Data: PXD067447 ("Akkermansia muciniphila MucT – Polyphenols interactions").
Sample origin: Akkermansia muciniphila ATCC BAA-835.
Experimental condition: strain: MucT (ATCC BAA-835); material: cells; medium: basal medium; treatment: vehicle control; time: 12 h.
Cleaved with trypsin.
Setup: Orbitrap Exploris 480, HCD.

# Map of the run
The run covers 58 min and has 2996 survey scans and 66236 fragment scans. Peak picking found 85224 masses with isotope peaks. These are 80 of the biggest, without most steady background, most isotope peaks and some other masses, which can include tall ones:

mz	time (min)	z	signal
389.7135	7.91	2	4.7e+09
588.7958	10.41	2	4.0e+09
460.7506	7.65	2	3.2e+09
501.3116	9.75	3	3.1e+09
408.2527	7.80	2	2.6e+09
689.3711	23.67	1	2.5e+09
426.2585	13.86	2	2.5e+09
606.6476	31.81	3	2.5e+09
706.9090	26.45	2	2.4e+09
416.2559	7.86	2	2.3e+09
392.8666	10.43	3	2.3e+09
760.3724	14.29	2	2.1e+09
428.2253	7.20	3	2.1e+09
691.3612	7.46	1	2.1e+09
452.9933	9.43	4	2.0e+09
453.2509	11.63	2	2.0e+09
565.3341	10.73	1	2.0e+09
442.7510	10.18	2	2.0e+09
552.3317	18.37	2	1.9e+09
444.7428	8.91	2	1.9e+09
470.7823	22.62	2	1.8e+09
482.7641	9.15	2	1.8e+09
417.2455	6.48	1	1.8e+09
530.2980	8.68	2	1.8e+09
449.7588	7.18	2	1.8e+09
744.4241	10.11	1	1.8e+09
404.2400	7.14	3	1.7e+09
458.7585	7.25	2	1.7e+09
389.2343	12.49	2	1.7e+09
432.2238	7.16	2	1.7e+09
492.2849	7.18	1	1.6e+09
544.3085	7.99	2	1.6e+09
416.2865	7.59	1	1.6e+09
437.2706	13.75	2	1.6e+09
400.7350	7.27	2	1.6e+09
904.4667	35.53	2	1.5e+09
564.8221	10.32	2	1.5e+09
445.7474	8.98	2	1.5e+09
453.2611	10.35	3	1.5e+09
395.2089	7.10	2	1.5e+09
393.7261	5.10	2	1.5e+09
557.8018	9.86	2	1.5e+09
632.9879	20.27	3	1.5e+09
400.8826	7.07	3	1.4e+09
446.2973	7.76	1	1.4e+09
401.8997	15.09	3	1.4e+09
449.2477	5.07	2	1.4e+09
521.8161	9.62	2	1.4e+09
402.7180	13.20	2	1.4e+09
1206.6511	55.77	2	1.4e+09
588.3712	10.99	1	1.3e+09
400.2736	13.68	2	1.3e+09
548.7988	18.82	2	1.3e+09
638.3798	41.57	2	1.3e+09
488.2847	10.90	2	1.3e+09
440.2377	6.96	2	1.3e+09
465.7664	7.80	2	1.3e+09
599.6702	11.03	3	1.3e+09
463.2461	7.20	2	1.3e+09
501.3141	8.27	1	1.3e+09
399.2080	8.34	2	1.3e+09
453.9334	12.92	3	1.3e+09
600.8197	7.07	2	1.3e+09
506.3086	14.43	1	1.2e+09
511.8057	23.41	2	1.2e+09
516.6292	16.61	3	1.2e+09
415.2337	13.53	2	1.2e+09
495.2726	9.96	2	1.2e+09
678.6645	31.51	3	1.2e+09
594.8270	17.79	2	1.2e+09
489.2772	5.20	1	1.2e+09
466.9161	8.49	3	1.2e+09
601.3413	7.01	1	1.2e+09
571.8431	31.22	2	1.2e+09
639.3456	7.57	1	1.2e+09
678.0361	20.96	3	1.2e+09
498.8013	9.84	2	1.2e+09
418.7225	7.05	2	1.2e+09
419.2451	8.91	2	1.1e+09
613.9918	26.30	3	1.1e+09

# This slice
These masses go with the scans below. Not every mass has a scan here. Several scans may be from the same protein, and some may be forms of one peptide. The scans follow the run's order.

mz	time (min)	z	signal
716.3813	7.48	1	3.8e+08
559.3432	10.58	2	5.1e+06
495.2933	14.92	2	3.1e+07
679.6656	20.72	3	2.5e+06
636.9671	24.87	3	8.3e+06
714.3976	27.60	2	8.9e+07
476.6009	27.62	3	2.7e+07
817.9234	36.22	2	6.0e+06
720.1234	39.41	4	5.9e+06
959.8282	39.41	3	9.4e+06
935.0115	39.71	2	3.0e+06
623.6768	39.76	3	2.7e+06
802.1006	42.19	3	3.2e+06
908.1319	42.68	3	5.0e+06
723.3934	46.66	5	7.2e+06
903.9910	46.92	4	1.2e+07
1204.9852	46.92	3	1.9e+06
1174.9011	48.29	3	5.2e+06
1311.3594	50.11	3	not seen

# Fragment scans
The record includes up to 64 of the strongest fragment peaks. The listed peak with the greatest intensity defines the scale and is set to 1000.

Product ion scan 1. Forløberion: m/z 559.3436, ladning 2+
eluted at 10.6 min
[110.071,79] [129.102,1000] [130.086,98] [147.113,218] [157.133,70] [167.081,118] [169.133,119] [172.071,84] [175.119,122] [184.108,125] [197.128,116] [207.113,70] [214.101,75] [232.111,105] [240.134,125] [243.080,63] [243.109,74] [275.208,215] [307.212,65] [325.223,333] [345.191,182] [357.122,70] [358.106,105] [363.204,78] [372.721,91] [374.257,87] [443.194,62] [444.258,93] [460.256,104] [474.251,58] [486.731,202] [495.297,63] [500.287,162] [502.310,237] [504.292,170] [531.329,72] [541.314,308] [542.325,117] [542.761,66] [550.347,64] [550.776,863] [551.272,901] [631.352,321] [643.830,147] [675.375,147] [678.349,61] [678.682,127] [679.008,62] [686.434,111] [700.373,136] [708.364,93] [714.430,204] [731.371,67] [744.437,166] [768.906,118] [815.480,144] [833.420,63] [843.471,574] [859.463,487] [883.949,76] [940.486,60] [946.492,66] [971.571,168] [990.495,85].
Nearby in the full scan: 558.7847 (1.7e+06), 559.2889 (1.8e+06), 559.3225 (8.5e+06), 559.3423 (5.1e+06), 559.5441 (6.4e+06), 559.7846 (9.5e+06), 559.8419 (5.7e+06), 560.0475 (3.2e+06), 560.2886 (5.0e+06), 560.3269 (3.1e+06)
Peak annotations: 147.113 (y1), 275.208 (y2), 504.292 (b4), 714.430 (b6), 843.471 (b7), 971.571 (b8), 129.102 (y1-H2O), 130.086 (y1-NH3), 686.434 (a6), 815.480 (a7)
Candidates, best first:
  RYLAPLEKK [95%]
From: Sel1 domain protein repeat-containing protein (Amuc_2163, B2UPU2)
Likely co-fragmented peptide: QMDLEQARK (2+, m/z 559.78): 502.310 (y4), 631.352 (y5), 744.437 (y6), 859.463 (y7)

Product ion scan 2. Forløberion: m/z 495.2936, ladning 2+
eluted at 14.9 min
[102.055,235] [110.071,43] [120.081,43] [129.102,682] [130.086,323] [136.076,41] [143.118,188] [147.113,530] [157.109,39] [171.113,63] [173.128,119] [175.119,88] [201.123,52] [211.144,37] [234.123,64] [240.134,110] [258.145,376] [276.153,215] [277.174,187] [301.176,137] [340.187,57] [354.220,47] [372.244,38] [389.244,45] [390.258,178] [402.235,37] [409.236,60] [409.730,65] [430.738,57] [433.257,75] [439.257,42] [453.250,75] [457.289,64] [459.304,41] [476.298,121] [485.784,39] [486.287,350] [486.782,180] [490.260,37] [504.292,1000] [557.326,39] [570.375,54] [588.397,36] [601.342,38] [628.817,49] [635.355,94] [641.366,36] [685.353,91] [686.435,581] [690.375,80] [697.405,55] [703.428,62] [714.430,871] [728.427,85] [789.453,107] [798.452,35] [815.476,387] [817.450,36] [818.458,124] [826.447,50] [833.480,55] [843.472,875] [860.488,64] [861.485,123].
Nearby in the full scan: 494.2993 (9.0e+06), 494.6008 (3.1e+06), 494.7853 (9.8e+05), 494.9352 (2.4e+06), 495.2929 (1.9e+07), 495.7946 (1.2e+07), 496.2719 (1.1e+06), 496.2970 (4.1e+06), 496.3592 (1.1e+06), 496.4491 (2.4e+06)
Relative to scan 1, the neutral mass is about 128.10 Da lighter. The peaks in common include scan 1's b4, b6, b7 and y1.
Peak annotations: 147.113 (y1), 276.153 (y2), 389.244 (y3), 486.287 (y4), 557.326 (y5), 833.480 (y7), 433.257 (b3), 504.292 (b4), 601.342 (b5), 301.176 (b5++), 714.430 (b6), 843.472 (b7), 129.102 (y1-H2O), 130.086 (y1-NH3), 258.145 (y2-H2O), 815.476 (y7-H2O), 697.405 (b6-NH3), 826.447 (b7-NH3), 476.298 (a4), 686.435 (a6), 486.782 (precursor-NH3++), 211.144 (PL internal), 340.187 (PLE internal), 102.055 (immonium E), 136.076 (immonium Y)
Candidates, best first:
  RYLAPLEK [99%]
From: Sel1 domain protein repeat-containing protein (Amuc_2163, B2UPU2)

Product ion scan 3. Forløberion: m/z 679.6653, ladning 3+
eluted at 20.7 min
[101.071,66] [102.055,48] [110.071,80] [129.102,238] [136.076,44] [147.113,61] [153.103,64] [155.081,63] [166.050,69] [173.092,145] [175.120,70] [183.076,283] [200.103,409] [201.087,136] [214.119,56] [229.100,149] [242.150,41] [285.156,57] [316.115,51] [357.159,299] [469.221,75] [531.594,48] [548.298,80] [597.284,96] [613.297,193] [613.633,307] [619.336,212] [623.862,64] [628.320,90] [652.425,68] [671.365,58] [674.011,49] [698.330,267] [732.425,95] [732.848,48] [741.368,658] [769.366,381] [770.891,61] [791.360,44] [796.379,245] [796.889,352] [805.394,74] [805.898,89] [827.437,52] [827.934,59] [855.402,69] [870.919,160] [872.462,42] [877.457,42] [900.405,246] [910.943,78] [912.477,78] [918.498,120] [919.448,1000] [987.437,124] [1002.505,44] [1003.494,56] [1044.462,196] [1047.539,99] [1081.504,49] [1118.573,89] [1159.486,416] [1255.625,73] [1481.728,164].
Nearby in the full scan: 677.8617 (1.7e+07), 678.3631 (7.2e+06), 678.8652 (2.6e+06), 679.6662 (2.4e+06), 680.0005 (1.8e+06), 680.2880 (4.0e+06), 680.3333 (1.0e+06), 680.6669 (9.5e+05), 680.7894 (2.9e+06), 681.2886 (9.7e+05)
Peak annotations: 147.113 (y1), 548.298 (y4), 619.336 (y5), 732.425 (y6), 918.498 (y7), 1047.539 (y8), 1118.573 (y9), 1255.625 (y10), 628.320 (y10++), 1481.728 (y12), 741.368 (y12++), 805.394 (y13++), 870.919 (y14++), 919.448 (y15++), 613.297 (y15+++), 200.103 (b2), 129.102 (y1-H2O), 732.848 (y12-NH3++), 796.889 (y13-NH3++), 910.943 (y15-NH3++), 183.076 (b2-NH3), 173.092 (AE-CO internal), 201.087 (AE internal), 229.100 (PM internal), 357.159 (QPM internal), 101.071 (immonium Q), 102.055 (immonium E), 110.071 (immonium H), 613.633 (y15+++ isotope), 805.898 (y13++ isotope)
Candidates, best first:
  AQPMQPEHAEWLAAC(+71.04)RK [70%]
From: Sel1 domain protein repeat-containing protein (Amuc_2163, B2UPU2), if the peptide is right

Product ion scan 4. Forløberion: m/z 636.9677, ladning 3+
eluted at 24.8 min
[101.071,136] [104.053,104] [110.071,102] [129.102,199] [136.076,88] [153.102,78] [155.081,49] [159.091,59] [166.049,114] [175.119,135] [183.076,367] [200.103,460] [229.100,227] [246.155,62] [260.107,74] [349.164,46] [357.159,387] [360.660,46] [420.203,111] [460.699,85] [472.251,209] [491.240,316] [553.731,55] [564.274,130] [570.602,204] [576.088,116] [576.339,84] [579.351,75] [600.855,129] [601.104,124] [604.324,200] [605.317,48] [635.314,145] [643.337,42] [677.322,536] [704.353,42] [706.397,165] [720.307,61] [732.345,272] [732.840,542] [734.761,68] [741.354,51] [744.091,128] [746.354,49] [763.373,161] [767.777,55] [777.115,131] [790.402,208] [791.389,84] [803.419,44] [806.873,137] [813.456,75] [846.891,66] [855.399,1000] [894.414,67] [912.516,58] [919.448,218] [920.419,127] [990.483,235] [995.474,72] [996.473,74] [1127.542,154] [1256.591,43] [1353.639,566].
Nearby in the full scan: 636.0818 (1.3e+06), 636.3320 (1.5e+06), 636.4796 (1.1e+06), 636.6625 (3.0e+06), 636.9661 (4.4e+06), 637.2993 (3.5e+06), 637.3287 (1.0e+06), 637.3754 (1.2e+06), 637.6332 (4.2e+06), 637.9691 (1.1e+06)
Peak annotations: 175.119 (y1), 349.164 (y2), 420.203 (y3), 491.240 (y4), 604.324 (y5), 790.402 (y6), 919.448 (y7), 990.483 (y8), 1127.542 (y9), 564.274 (y9++), 1256.591 (y10), 1353.639 (y11), 677.322 (y11++), 741.354 (y12++), 806.873 (y13++), 855.399 (y14++), 570.602 (y14+++), 200.103 (b2), 732.345 (y12-H2O++), 732.840 (y12-NH3++), 846.891 (y14-NH3++), 183.076 (b2-NH3), 229.100 (PM internal), 260.107 (MQ internal), 357.159 (QPM internal), 101.071 (immonium Q), 104.053 (immonium M), 110.071 (immonium H), 159.091 (immonium W)
Candidates, best first:
  AQPMQPEHAEWLAAC(+71.04)R [75%]
From: Sel1 domain protein repeat-containing protein (Amuc_2163, B2UPU2), if the peptide is right

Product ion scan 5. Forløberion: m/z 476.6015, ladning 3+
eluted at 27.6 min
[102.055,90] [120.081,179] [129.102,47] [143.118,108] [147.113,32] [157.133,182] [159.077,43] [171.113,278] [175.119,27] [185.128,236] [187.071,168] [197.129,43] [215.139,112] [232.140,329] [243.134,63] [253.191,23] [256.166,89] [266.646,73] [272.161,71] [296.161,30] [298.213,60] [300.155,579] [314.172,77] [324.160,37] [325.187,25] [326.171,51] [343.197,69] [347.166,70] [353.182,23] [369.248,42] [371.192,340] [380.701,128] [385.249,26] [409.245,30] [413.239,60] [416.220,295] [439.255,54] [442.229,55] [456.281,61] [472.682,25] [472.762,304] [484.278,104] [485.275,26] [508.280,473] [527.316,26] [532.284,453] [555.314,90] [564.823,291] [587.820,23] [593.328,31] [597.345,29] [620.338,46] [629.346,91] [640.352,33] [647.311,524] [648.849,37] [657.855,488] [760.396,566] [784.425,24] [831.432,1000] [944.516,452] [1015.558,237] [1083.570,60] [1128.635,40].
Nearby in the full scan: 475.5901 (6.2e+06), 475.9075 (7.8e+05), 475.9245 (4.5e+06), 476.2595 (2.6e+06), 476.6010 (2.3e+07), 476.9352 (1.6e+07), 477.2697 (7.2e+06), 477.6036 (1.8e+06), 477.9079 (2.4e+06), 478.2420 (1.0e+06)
Peak annotations: 175.119 (y1), 232.140 (y2), 347.166 (y3), 532.284 (y5), 266.646 (y5++), 647.311 (y6), 324.160 (y6++), 760.396 (y7), 380.701 (y7++), 831.432 (y8), 416.220 (y8++), 944.516 (y9), 472.762 (y9++), 1015.558 (y10), 508.280 (y10++), 1128.635 (y11), 564.823 (y11++), 629.346 (y12++), 657.855 (y13++), 171.113 (b2), 300.155 (b3), 413.239 (b4), 484.278 (b5), 620.338 (y12-H2O++), 648.849 (y13-H2O++), 143.118 (a2), 272.161 (a3), 456.281 (a5), 157.133 (LA-CO internal), 159.077 (GE-CO internal), 185.128 (LA internal), 187.071 (GE internal), 215.139 (EL-CO internal), 243.134 (EL internal), 256.166 (ALA internal), 296.161 (ELA-H2O internal), 298.213 (LAL internal), 314.172 (ELA internal), 369.248 (LALA internal), 371.192 (GELA internal), 102.055 (immonium E)
Candidates, best first:
  IGELALALDGKDGR [99%]
From: Sel1 domain protein repeat-containing protein (Amuc_2163, B2UPU2)

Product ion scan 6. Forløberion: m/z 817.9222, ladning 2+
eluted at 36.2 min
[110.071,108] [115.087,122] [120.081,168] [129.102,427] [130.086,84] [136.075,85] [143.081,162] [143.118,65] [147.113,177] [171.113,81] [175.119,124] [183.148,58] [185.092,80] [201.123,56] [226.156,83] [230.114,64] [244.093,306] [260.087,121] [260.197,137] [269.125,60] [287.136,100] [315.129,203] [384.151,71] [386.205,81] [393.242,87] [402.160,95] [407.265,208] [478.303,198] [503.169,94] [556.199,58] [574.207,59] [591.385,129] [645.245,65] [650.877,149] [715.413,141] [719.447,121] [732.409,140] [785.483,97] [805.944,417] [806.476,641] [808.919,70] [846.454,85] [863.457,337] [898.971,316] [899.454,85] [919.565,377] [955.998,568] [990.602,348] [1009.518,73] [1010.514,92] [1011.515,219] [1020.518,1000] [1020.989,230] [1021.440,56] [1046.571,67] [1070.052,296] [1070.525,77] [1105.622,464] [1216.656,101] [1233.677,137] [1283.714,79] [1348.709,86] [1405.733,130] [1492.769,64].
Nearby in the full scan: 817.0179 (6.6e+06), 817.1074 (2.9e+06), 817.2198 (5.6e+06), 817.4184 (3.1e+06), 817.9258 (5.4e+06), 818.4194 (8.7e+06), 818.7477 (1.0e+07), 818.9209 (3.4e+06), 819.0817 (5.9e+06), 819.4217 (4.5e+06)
Peak annotations: 147.113 (y1), 260.197 (y2), 407.265 (y3), 478.303 (y4), 591.385 (y5), 719.447 (y6), 806.476 (y7), 919.565 (y8), 990.602 (y9), 1105.622 (y10), 1233.677 (y11), 1348.709 (y12), 1405.733 (y13), 1492.769 (y14), 143.081 (b2), 230.114 (b3), 287.136 (b4), 402.160 (b5), 645.245 (b7), 129.102 (y1-H2O), 130.086 (y1-NH3), 1216.656 (y11-NH3), 269.125 (b4-H2O), 384.151 (b5-H2O), 115.087 (a2), 808.919 (precursor-H2O++), 260.087 (SGD internal), 315.129 (QDA internal), 120.081 (immonium F)
Candidates, best first:
  AASGDQDALSQLAFIK [99%]
From: Sel1 domain protein repeat-containing protein (Amuc_2163, B2UPU2)

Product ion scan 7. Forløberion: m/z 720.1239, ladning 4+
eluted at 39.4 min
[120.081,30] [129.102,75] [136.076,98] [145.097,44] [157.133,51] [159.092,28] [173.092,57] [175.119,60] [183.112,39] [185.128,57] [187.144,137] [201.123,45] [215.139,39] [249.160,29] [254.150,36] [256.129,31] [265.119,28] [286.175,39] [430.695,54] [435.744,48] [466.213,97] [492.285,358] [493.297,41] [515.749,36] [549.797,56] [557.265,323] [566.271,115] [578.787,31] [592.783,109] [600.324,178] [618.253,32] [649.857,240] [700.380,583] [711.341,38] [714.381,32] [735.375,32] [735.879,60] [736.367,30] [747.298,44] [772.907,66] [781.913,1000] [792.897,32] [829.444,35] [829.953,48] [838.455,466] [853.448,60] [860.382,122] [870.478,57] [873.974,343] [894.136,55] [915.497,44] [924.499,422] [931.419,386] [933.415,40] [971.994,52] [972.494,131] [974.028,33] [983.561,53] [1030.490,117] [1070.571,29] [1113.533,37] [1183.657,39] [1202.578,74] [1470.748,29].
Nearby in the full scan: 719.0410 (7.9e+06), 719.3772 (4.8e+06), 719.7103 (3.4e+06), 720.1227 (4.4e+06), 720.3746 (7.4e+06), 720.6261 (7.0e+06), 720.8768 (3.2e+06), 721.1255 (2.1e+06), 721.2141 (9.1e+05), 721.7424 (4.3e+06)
Peak annotations: 175.119 (y1), 870.478 (y7), 435.744 (y7++), 983.561 (y8), 492.285 (y8++), 549.797 (y9++), 600.324 (y10++), 649.857 (y11++), 700.380 (y12++), 781.913 (y13++), 838.455 (y14++), 873.974 (y15++), 924.499 (y16++), 974.028 (y17++), 185.128 (b2), 860.382 (b8), 430.695 (b8++), 931.419 (b9), 466.213 (b9++), 1030.490 (b10), 515.749 (b10++), 566.271 (b11++), 1202.578 (b12), 853.448 (y7-NH3), 772.907 (y13-H2O++), 829.444 (y14-H2O++), 915.497 (y16-H2O++), 1113.533 (b11-H2O), 557.265 (b11-H2O++), 592.783 (b12-H2O++), 157.133 (a2), 286.175 (a3), 145.097 (TA-CO internal), 173.092 (TA internal), 183.112 (VT-H2O internal), 201.123 (VT internal), 265.119 (YT internal), 136.076 (immonium Y), 829.953 (y14-H2O++ isotope)
Candidates, best first:
  LAEKGDMDAVTALYTVTDLPEAELRR [99%]
From: Sel1 domain protein repeat-containing protein (Amuc_2163, B2UPU2)

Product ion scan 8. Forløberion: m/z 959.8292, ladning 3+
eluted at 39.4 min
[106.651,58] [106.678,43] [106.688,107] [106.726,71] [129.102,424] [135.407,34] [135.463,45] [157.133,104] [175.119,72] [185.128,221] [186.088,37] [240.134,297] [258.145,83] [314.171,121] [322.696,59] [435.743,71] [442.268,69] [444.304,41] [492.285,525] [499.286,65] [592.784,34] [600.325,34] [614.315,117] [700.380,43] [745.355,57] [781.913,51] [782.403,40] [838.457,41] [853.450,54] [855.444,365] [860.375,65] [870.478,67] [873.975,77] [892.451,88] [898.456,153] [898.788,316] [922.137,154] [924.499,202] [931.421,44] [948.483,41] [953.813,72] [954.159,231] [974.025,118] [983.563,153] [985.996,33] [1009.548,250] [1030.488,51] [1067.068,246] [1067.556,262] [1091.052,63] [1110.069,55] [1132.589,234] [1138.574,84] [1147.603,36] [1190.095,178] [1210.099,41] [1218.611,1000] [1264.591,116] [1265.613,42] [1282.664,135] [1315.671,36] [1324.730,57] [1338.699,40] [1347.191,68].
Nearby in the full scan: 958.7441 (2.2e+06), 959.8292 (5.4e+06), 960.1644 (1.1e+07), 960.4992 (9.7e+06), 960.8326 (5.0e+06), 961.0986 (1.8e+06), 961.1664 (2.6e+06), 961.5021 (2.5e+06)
Same neutral mass as scan 7, at another charge and at about the same time. Shared peaks include that scan's y8++, y10++, y12++, y13++, y14++, y15++, y16++ and y17++.
Peak annotations: 175.119 (y1), 444.304 (y3), 322.696 (y5++), 870.478 (y7), 435.743 (y7++), 983.563 (y8), 492.285 (y8++), 600.325 (y10++), 700.380 (y12++), 781.913 (y13++), 838.457 (y14++), 873.975 (y15++), 924.499 (y16++), 974.025 (y17++), 1009.548 (y18++), 1067.068 (y19++), 1132.589 (y20++), 1190.095 (y21++), 1218.611 (y22++), 1282.664 (y23++), 855.444 (y23+++), 1347.191 (y24++), 898.456 (y24+++), 922.137 (y25+++), 185.128 (b2), 314.171 (b3), 442.268 (b4), 499.286 (b5), 614.315 (b6), 745.355 (b7), 860.375 (b8), 931.421 (b9), 1030.488 (b10), 1315.671 (b13), 853.450 (y7-NH3), 1210.099 (y22-NH3++), 592.784 (b12-H2O++), 1265.613 (b24-NH3++), 157.133 (a2), 953.813 (precursor-H2O+++), 954.159 (precursor-NH3+++), 240.134 (EK-H2O internal), 258.145 (EK internal), 898.788 (y24+++ isotope)
Candidates, best first:
  LAEKGDMDAVTALYTVTDLPEAELRR [99%]
From: Sel1 domain protein repeat-containing protein (Amuc_2163, B2UPU2)

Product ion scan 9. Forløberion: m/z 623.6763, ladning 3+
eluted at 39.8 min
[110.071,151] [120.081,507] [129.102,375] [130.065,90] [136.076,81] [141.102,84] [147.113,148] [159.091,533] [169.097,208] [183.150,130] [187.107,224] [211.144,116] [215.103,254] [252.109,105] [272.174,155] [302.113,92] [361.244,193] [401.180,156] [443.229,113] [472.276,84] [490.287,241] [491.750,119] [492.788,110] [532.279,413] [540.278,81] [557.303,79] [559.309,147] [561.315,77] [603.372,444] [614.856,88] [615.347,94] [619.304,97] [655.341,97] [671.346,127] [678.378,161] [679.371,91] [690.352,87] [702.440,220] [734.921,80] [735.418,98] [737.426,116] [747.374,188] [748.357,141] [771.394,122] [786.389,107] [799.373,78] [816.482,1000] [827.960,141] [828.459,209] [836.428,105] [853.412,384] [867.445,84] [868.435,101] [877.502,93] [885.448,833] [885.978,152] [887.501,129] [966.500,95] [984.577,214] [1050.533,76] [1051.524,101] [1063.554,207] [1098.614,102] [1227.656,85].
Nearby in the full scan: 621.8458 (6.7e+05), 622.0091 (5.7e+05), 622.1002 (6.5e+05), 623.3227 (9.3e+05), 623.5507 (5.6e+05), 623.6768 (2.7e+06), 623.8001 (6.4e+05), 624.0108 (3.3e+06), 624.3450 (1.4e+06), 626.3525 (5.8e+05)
Peak annotations: 147.113 (y1), 361.244 (y3), 490.287 (y4), 603.372 (y5), 702.440 (y6), 816.482 (y7), 984.577 (y9), 492.788 (y9++), 1098.614 (y10), 1227.656 (y11), 678.378 (y12++), 734.921 (y13++), 827.960 (y14++), 215.103 (b2), 401.180 (b3), 771.394 (b6), 885.448 (b7), 443.229 (b7++), 491.750 (b8++), 129.102 (y1-H2O), 472.276 (y4-H2O), 867.445 (b7-H2O), 187.107 (a2), 141.102 (PA-CO internal), 169.097 (PA internal), 302.113 (DW internal), 159.091 (immonium W), 735.418 (y13++ isotope), 828.459 (y14++ isotope)
Candidates, best first:
  VDWLKENPANVIETLK [99%]
From: Sel1 domain protein repeat-containing protein (Amuc_2163, B2UPU2)

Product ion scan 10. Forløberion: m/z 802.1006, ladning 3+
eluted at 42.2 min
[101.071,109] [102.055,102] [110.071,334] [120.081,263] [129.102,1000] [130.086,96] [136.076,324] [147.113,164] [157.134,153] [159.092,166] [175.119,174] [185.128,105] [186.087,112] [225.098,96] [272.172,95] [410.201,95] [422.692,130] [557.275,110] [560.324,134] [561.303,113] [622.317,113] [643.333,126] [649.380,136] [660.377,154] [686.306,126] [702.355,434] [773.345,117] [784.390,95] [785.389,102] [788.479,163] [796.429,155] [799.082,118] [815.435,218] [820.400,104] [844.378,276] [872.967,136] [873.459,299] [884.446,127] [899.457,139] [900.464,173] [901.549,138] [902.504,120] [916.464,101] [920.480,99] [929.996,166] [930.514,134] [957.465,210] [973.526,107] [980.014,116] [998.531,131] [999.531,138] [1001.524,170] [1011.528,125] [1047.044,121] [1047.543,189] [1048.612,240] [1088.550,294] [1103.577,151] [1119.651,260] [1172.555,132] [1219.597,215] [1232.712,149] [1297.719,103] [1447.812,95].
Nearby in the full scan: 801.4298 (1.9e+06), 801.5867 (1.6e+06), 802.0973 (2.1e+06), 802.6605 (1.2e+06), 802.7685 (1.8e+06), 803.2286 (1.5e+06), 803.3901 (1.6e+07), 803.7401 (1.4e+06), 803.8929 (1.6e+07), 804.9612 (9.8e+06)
Peak annotations: 147.113 (y1), 561.303 (y4), 660.377 (y5), 788.479 (y6), 901.549 (y7), 1048.612 (y8), 1119.651 (y9), 560.324 (y9++), 1447.812 (y12), 773.345 (b8), 844.378 (b9), 422.692 (b9++), 957.465 (b10), 1172.555 (b12), 643.333 (b13++), 872.967 (b17++), 980.014 (b19++), 129.102 (y1-H2O), 130.086 (y1-NH3), 796.429 (precursor-NH3+++), 101.071 (immonium Q), 120.081 (immonium F), 159.092 (immonium W)
Candidates, best first:
  KAASGDQDALSQLAFIKVDWLK [99%]
From: Sel1 domain protein repeat-containing protein (Amuc_2163, B2UPU2)

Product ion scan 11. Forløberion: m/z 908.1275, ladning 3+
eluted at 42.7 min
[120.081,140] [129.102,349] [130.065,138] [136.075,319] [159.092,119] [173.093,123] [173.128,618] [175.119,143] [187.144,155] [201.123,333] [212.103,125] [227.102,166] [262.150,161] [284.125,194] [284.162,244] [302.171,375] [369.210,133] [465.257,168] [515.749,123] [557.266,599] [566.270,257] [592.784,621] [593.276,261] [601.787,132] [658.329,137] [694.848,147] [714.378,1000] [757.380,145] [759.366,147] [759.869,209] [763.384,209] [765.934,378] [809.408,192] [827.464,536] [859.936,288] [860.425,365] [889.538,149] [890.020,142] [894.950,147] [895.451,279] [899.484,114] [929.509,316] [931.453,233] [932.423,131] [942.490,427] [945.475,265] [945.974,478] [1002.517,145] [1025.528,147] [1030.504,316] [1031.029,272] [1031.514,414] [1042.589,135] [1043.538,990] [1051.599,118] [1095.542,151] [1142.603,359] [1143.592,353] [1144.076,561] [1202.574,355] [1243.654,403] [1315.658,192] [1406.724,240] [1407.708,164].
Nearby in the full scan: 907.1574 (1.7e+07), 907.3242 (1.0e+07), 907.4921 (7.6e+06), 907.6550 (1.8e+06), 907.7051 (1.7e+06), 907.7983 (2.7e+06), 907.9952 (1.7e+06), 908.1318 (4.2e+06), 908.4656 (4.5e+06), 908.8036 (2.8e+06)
Peak annotations: 175.119 (y1), 714.378 (y6), 827.464 (y7), 942.490 (y8), 1043.538 (y9), 1142.603 (y10), 1243.654 (y11), 1406.724 (y12), 515.749 (b10++), 566.270 (b11++), 1202.574 (b12), 601.787 (b12++), 1315.658 (b13), 658.329 (b13++), 1025.528 (y9-H2O), 557.266 (b11-H2O++), 592.784 (b12-H2O++), 593.276 (b12-NH3++), 173.093 (TA internal), 173.128 (VT-CO internal), 201.123 (VT internal), 227.102 (PE internal), 284.162 (TVT-H2O internal), 302.171 (TVT internal), 136.075 (immonium Y)
Candidates, best first:
  LAEKGDMDAVTALYTVTDLPEAELR picked at isotope +1 [90%]
From: Sel1 domain protein repeat-containing protein (Amuc_2163, B2UPU2)

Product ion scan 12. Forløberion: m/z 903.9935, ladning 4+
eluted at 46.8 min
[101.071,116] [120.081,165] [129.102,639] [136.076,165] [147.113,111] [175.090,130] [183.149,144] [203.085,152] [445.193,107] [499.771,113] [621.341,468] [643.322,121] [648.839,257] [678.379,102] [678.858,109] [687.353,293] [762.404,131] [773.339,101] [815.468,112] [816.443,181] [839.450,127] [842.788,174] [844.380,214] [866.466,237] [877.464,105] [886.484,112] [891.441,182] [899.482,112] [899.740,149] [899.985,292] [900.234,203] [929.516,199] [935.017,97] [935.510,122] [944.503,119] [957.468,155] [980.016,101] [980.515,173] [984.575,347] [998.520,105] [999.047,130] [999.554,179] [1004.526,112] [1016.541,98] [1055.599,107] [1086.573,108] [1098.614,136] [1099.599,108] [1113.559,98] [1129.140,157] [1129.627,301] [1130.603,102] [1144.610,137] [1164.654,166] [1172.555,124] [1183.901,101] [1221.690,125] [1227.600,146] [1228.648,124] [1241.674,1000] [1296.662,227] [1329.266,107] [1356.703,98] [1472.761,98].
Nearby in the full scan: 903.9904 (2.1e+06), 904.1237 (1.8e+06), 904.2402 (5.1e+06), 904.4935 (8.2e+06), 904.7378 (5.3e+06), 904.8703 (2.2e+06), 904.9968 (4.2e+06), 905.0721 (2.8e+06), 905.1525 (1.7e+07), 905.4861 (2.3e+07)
Against scan 10, this peptide measures about 1208.66 Da heavier. Recurring here: that scan's b8, b9, b10, b12, b13++, b19++ and y1. Moved by the same mass, divided by the ion's charge: that scan's y9++ to 1164.654 (y20++ here).
Peak annotations: 147.113 (y1), 984.575 (y9), 1098.614 (y10), 678.379 (y12++), 935.017 (y16++), 999.047 (y17++), 1055.599 (y18++), 1129.140 (y19++), 1164.654 (y20++), 773.339 (b8), 844.380 (b9), 957.468 (b10), 1172.555 (b12), 643.322 (b13++), 980.016 (b19++), 129.102 (y1-H2O), 899.482 (precursor-H2O++++), 899.740 (precursor-NH3++++), 101.071 (immonium Q), 120.081 (immonium F), 899.985 (precursor-NH3++++ isotope), 900.234 (precursor-NH3++++ 2nd isotope), 980.515 (b19++ isotope), 999.554 (y17++ isotope)
Candidates, best first:
  KAASGDQDALSQLAFIKVDWLKENPANVIETLK [90%]
From: Sel1 domain protein repeat-containing protein (Amuc_2163, B2UPU2)

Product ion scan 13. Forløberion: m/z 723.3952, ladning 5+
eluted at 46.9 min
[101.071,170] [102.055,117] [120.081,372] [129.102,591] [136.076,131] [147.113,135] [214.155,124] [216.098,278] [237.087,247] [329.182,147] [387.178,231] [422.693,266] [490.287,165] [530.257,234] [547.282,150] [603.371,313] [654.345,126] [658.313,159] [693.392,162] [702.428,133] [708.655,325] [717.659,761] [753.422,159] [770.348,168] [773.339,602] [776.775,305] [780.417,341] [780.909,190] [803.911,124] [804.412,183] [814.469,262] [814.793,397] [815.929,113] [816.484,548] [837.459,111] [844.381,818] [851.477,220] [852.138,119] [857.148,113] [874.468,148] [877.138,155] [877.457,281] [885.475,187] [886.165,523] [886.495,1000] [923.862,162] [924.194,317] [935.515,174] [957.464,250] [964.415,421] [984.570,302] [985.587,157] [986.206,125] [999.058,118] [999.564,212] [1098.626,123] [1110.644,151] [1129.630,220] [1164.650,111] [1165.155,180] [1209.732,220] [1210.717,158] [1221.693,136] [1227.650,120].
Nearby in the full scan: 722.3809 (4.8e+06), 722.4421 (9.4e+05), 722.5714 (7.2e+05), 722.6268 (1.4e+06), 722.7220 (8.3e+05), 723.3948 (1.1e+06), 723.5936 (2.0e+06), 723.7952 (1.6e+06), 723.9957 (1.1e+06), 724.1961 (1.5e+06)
The same neutral mass as scan 12, in a different charge state and at about the same time. Recurring here: that scan's b8, b9, b10, y1, y9, y10, y17++ and y20++.
Peak annotations: 147.113 (y1), 490.287 (y4), 603.371 (y5), 702.428 (y6), 816.484 (y7), 984.570 (y9), 1098.626 (y10), 1227.650 (y11), 885.475 (y15++), 999.058 (y17++), 1164.650 (y20++), 776.775 (y20+++), 814.469 (y21+++), 857.148 (y22+++), 886.165 (y23+++), 923.862 (y24+++), 530.257 (b6), 658.313 (b7), 773.339 (b8), 387.178 (b8++), 844.381 (b9), 422.693 (b9++), 957.464 (b10), 877.138 (b24+++), 129.102 (y1-H2O), 216.098 (SQ internal), 329.182 (LSQ internal), 101.071 (immonium Q), 102.055 (immonium E), 120.081 (immonium F), 886.495 (y23+++ isotope), 924.194 (y24+++ isotope), 999.564 (y17++ isotope), 1165.155 (y20++ isotope)
Candidates, best first:
  KAASGDQDALSQLAFIKVDWLKENPANVIETLK [99%]
From: Sel1 domain protein repeat-containing protein (Amuc_2163, B2UPU2)

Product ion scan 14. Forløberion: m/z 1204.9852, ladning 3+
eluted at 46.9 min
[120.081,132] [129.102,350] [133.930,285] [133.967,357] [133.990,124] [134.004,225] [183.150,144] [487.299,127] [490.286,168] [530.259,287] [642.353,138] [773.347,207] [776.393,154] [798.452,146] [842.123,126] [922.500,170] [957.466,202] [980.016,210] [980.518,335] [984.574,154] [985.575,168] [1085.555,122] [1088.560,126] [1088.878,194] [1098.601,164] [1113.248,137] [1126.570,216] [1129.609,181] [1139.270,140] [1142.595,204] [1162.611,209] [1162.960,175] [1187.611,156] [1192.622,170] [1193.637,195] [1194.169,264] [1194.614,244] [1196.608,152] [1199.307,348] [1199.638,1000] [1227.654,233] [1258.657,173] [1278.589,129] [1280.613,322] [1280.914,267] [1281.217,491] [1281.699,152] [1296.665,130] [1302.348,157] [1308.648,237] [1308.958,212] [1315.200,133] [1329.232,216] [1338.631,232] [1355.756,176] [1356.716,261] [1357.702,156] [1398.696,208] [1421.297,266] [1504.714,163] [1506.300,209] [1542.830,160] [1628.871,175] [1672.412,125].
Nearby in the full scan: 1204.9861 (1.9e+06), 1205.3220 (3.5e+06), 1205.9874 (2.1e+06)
The same neutral mass as scan 13, at another charge and at about the same time. Recurring here: that scan's b6, b8, b10, y4, y9 and y11.
Peak annotations: 490.286 (y4), 984.574 (y9), 1098.601 (y10), 1227.654 (y11), 1355.756 (y12), 530.259 (b6), 773.347 (b8), 957.466 (b10), 922.500 (b18++), 980.016 (b19++), 1129.609 (b21++), 1193.637 (b22++), 1315.200 (b24++), 129.102 (y1-H2O), 1199.307 (precursor-NH3+++), 120.081 (immonium F), 980.518 (b19++ isotope), 985.575 (y9 isotope), 1199.638 (precursor-NH3+++ isotope)
Candidates, best first:
  KAASGDQDALSQLAFIKVDWLKENPANVIETLK [90%]
From: Sel1 domain protein repeat-containing protein (Amuc_2163, B2UPU2)

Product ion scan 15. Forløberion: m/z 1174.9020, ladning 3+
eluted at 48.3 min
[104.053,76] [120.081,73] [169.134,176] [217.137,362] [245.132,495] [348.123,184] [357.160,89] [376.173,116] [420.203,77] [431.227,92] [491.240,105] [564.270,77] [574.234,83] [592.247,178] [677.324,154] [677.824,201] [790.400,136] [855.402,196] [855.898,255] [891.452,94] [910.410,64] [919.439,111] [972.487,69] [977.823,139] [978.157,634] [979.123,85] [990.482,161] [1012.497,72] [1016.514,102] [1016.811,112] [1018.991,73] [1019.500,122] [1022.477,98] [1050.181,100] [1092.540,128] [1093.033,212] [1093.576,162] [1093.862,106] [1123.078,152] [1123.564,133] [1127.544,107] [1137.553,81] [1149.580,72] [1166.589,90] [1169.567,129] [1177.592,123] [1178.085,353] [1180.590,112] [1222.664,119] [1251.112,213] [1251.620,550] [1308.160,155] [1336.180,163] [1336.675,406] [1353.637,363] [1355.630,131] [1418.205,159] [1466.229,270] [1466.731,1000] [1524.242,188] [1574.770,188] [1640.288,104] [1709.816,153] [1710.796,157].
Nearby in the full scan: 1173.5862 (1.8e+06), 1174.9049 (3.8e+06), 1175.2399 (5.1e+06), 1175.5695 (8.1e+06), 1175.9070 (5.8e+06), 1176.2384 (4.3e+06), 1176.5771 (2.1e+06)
Peak annotations: 420.203 (y3), 491.240 (y4), 790.400 (y6), 919.439 (y7), 990.482 (y8), 1127.544 (y9), 564.270 (y9++), 1353.637 (y11), 677.324 (y11++), 1709.816 (y14), 855.402 (y14++), 1018.991 (y17++), 1092.540 (y18++), 1177.592 (y20++), 1251.112 (y21++), 1336.180 (y23++), 1466.229 (y25++), 245.132 (b2), 376.173 (b3), 592.247 (b5), 1022.477 (b9), 972.487 (y8-H2O), 910.410 (y15-H2O++), 574.234 (b5-H2O), 1012.497 (b18-H2O++), 217.137 (a2), 348.123 (MTD internal), 357.160 (QPM internal), 431.227 (PYGI internal), 104.053 (immonium M), 120.081 (immonium F), 677.824 (y11++ isotope), 855.898 (y14++ isotope), 1019.500 (y17++ isotope), 1093.033 (y18++ isotope), 1251.620 (y21++ isotope), 1336.675 (y23++ isotope)
Candidates, best first:
  LMMTDPYGIFGIFKAQPMQPEHAEWLAAC(+71.04)R [70%]
From: Sel1 domain protein repeat-containing protein (Amuc_2163, B2UPU2), if the peptide is right

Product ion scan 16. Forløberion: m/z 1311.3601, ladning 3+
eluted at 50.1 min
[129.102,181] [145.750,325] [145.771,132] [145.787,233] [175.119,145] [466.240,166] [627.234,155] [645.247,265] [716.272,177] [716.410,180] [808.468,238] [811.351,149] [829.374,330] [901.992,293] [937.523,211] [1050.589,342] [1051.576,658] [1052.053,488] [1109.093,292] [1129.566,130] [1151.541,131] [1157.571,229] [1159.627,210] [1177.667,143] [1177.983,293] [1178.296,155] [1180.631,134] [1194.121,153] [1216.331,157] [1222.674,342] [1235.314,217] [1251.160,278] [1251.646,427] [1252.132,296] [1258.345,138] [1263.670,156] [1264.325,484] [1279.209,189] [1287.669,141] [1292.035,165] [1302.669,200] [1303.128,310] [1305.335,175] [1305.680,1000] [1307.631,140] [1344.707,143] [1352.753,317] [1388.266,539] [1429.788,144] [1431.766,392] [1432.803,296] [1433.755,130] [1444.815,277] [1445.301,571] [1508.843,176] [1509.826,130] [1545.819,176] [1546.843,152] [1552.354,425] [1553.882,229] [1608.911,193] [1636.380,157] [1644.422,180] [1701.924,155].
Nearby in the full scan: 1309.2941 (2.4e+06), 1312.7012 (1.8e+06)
Peak annotations: 175.119 (y1), 466.240 (y3), 808.468 (y6), 937.523 (y7), 1050.589 (y8), 716.410 (y12++), 1545.819 (y13), 901.992 (y15++), 1051.576 (y17++), 1109.093 (y18++), 1222.674 (y20++), 1279.209 (y21++), 1352.753 (y22++), 1388.266 (y23++), 1444.815 (y24++), 1508.843 (y25++), 1552.354 (y26++), 1608.911 (y27++), 1644.422 (y28++), 1701.924 (y29++), 645.247 (b7), 716.272 (b8), 829.374 (b9), 1194.121 (b22++), 1251.160 (b23++), 627.234 (b7-H2O), 811.351 (b9-H2O), 1305.335 (precursor-H2O+++), 1305.680 (precursor-NH3+++)
Candidates, best first:
  AASGDQDALSQLAFIKVDWLKENPANVIETLKQYR [99%]
From: Sel1 domain protein repeat-containing protein (Amuc_2163, B2UPU2)

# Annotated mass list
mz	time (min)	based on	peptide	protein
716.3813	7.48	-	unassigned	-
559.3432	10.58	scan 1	RYLAPLEKK	Sel1 domain protein repeat-containing protein (B2UPU2)
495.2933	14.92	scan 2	RYLAPLEK	Sel1 domain protein repeat-containing protein (B2UPU2)
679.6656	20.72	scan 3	AQPMQPEHAEWLAAC(+71.04)RK (uncertain)	Sel1 domain protein repeat-containing protein (B2UPU2), if the peptide is right
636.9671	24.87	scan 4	AQPMQPEHAEWLAAC(+71.04)R (uncertain)	Sel1 domain protein repeat-containing protein (B2UPU2), if the peptide is right
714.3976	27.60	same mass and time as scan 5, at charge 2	IGELALALDGKDGR	Sel1 domain protein repeat-containing protein (B2UPU2)
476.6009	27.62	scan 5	IGELALALDGKDGR	Sel1 domain protein repeat-containing protein (B2UPU2)
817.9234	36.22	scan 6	AASGDQDALSQLAFIK	Sel1 domain protein repeat-containing protein (B2UPU2)
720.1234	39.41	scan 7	LAEKGDMDAVTALYTVTDLPEAELRR	Sel1 domain protein repeat-containing protein (B2UPU2)
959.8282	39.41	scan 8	LAEKGDMDAVTALYTVTDLPEAELRR	Sel1 domain protein repeat-containing protein (B2UPU2)
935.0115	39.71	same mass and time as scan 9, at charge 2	VDWLKENPANVIETLK	Sel1 domain protein repeat-containing protein (B2UPU2)
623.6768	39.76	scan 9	VDWLKENPANVIETLK	Sel1 domain protein repeat-containing protein (B2UPU2)
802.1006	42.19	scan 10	KAASGDQDALSQLAFIKVDWLK	Sel1 domain protein repeat-containing protein (B2UPU2)
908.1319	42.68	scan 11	LAEKGDMDAVTALYTVTDLPEAELR picked at isotope +1	Sel1 domain protein repeat-containing protein (B2UPU2)
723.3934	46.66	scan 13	KAASGDQDALSQLAFIKVDWLKENPANVIETLK	Sel1 domain protein repeat-containing protein (B2UPU2)
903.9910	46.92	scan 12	KAASGDQDALSQLAFIKVDWLKENPANVIETLK	Sel1 domain protein repeat-containing protein (B2UPU2)
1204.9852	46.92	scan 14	KAASGDQDALSQLAFIKVDWLKENPANVIETLK	Sel1 domain protein repeat-containing protein (B2UPU2)
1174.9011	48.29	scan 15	LMMTDPYGIFGIFKAQPMQPEHAEWLAAC(+71.04)R (uncertain)	Sel1 domain protein repeat-containing protein (B2UPU2), if the peptide is right
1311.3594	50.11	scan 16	AASGDQDALSQLAFIKVDWLKENPANVIETLKQYR	Sel1 domain protein repeat-containing protein (B2UPU2)

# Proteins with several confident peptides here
- Scans 1, 2, 5, 6, 7, 8, 9, 10, 11, 12, 13, 14 and 16: 10 peptides of Sel1 domain protein repeat-containing protein (Amuc_2163, B2UPU2). These scans cover residues 142-210 and 221-234 of its 920 residues. Scans 3, 4 and 15 may belong here too.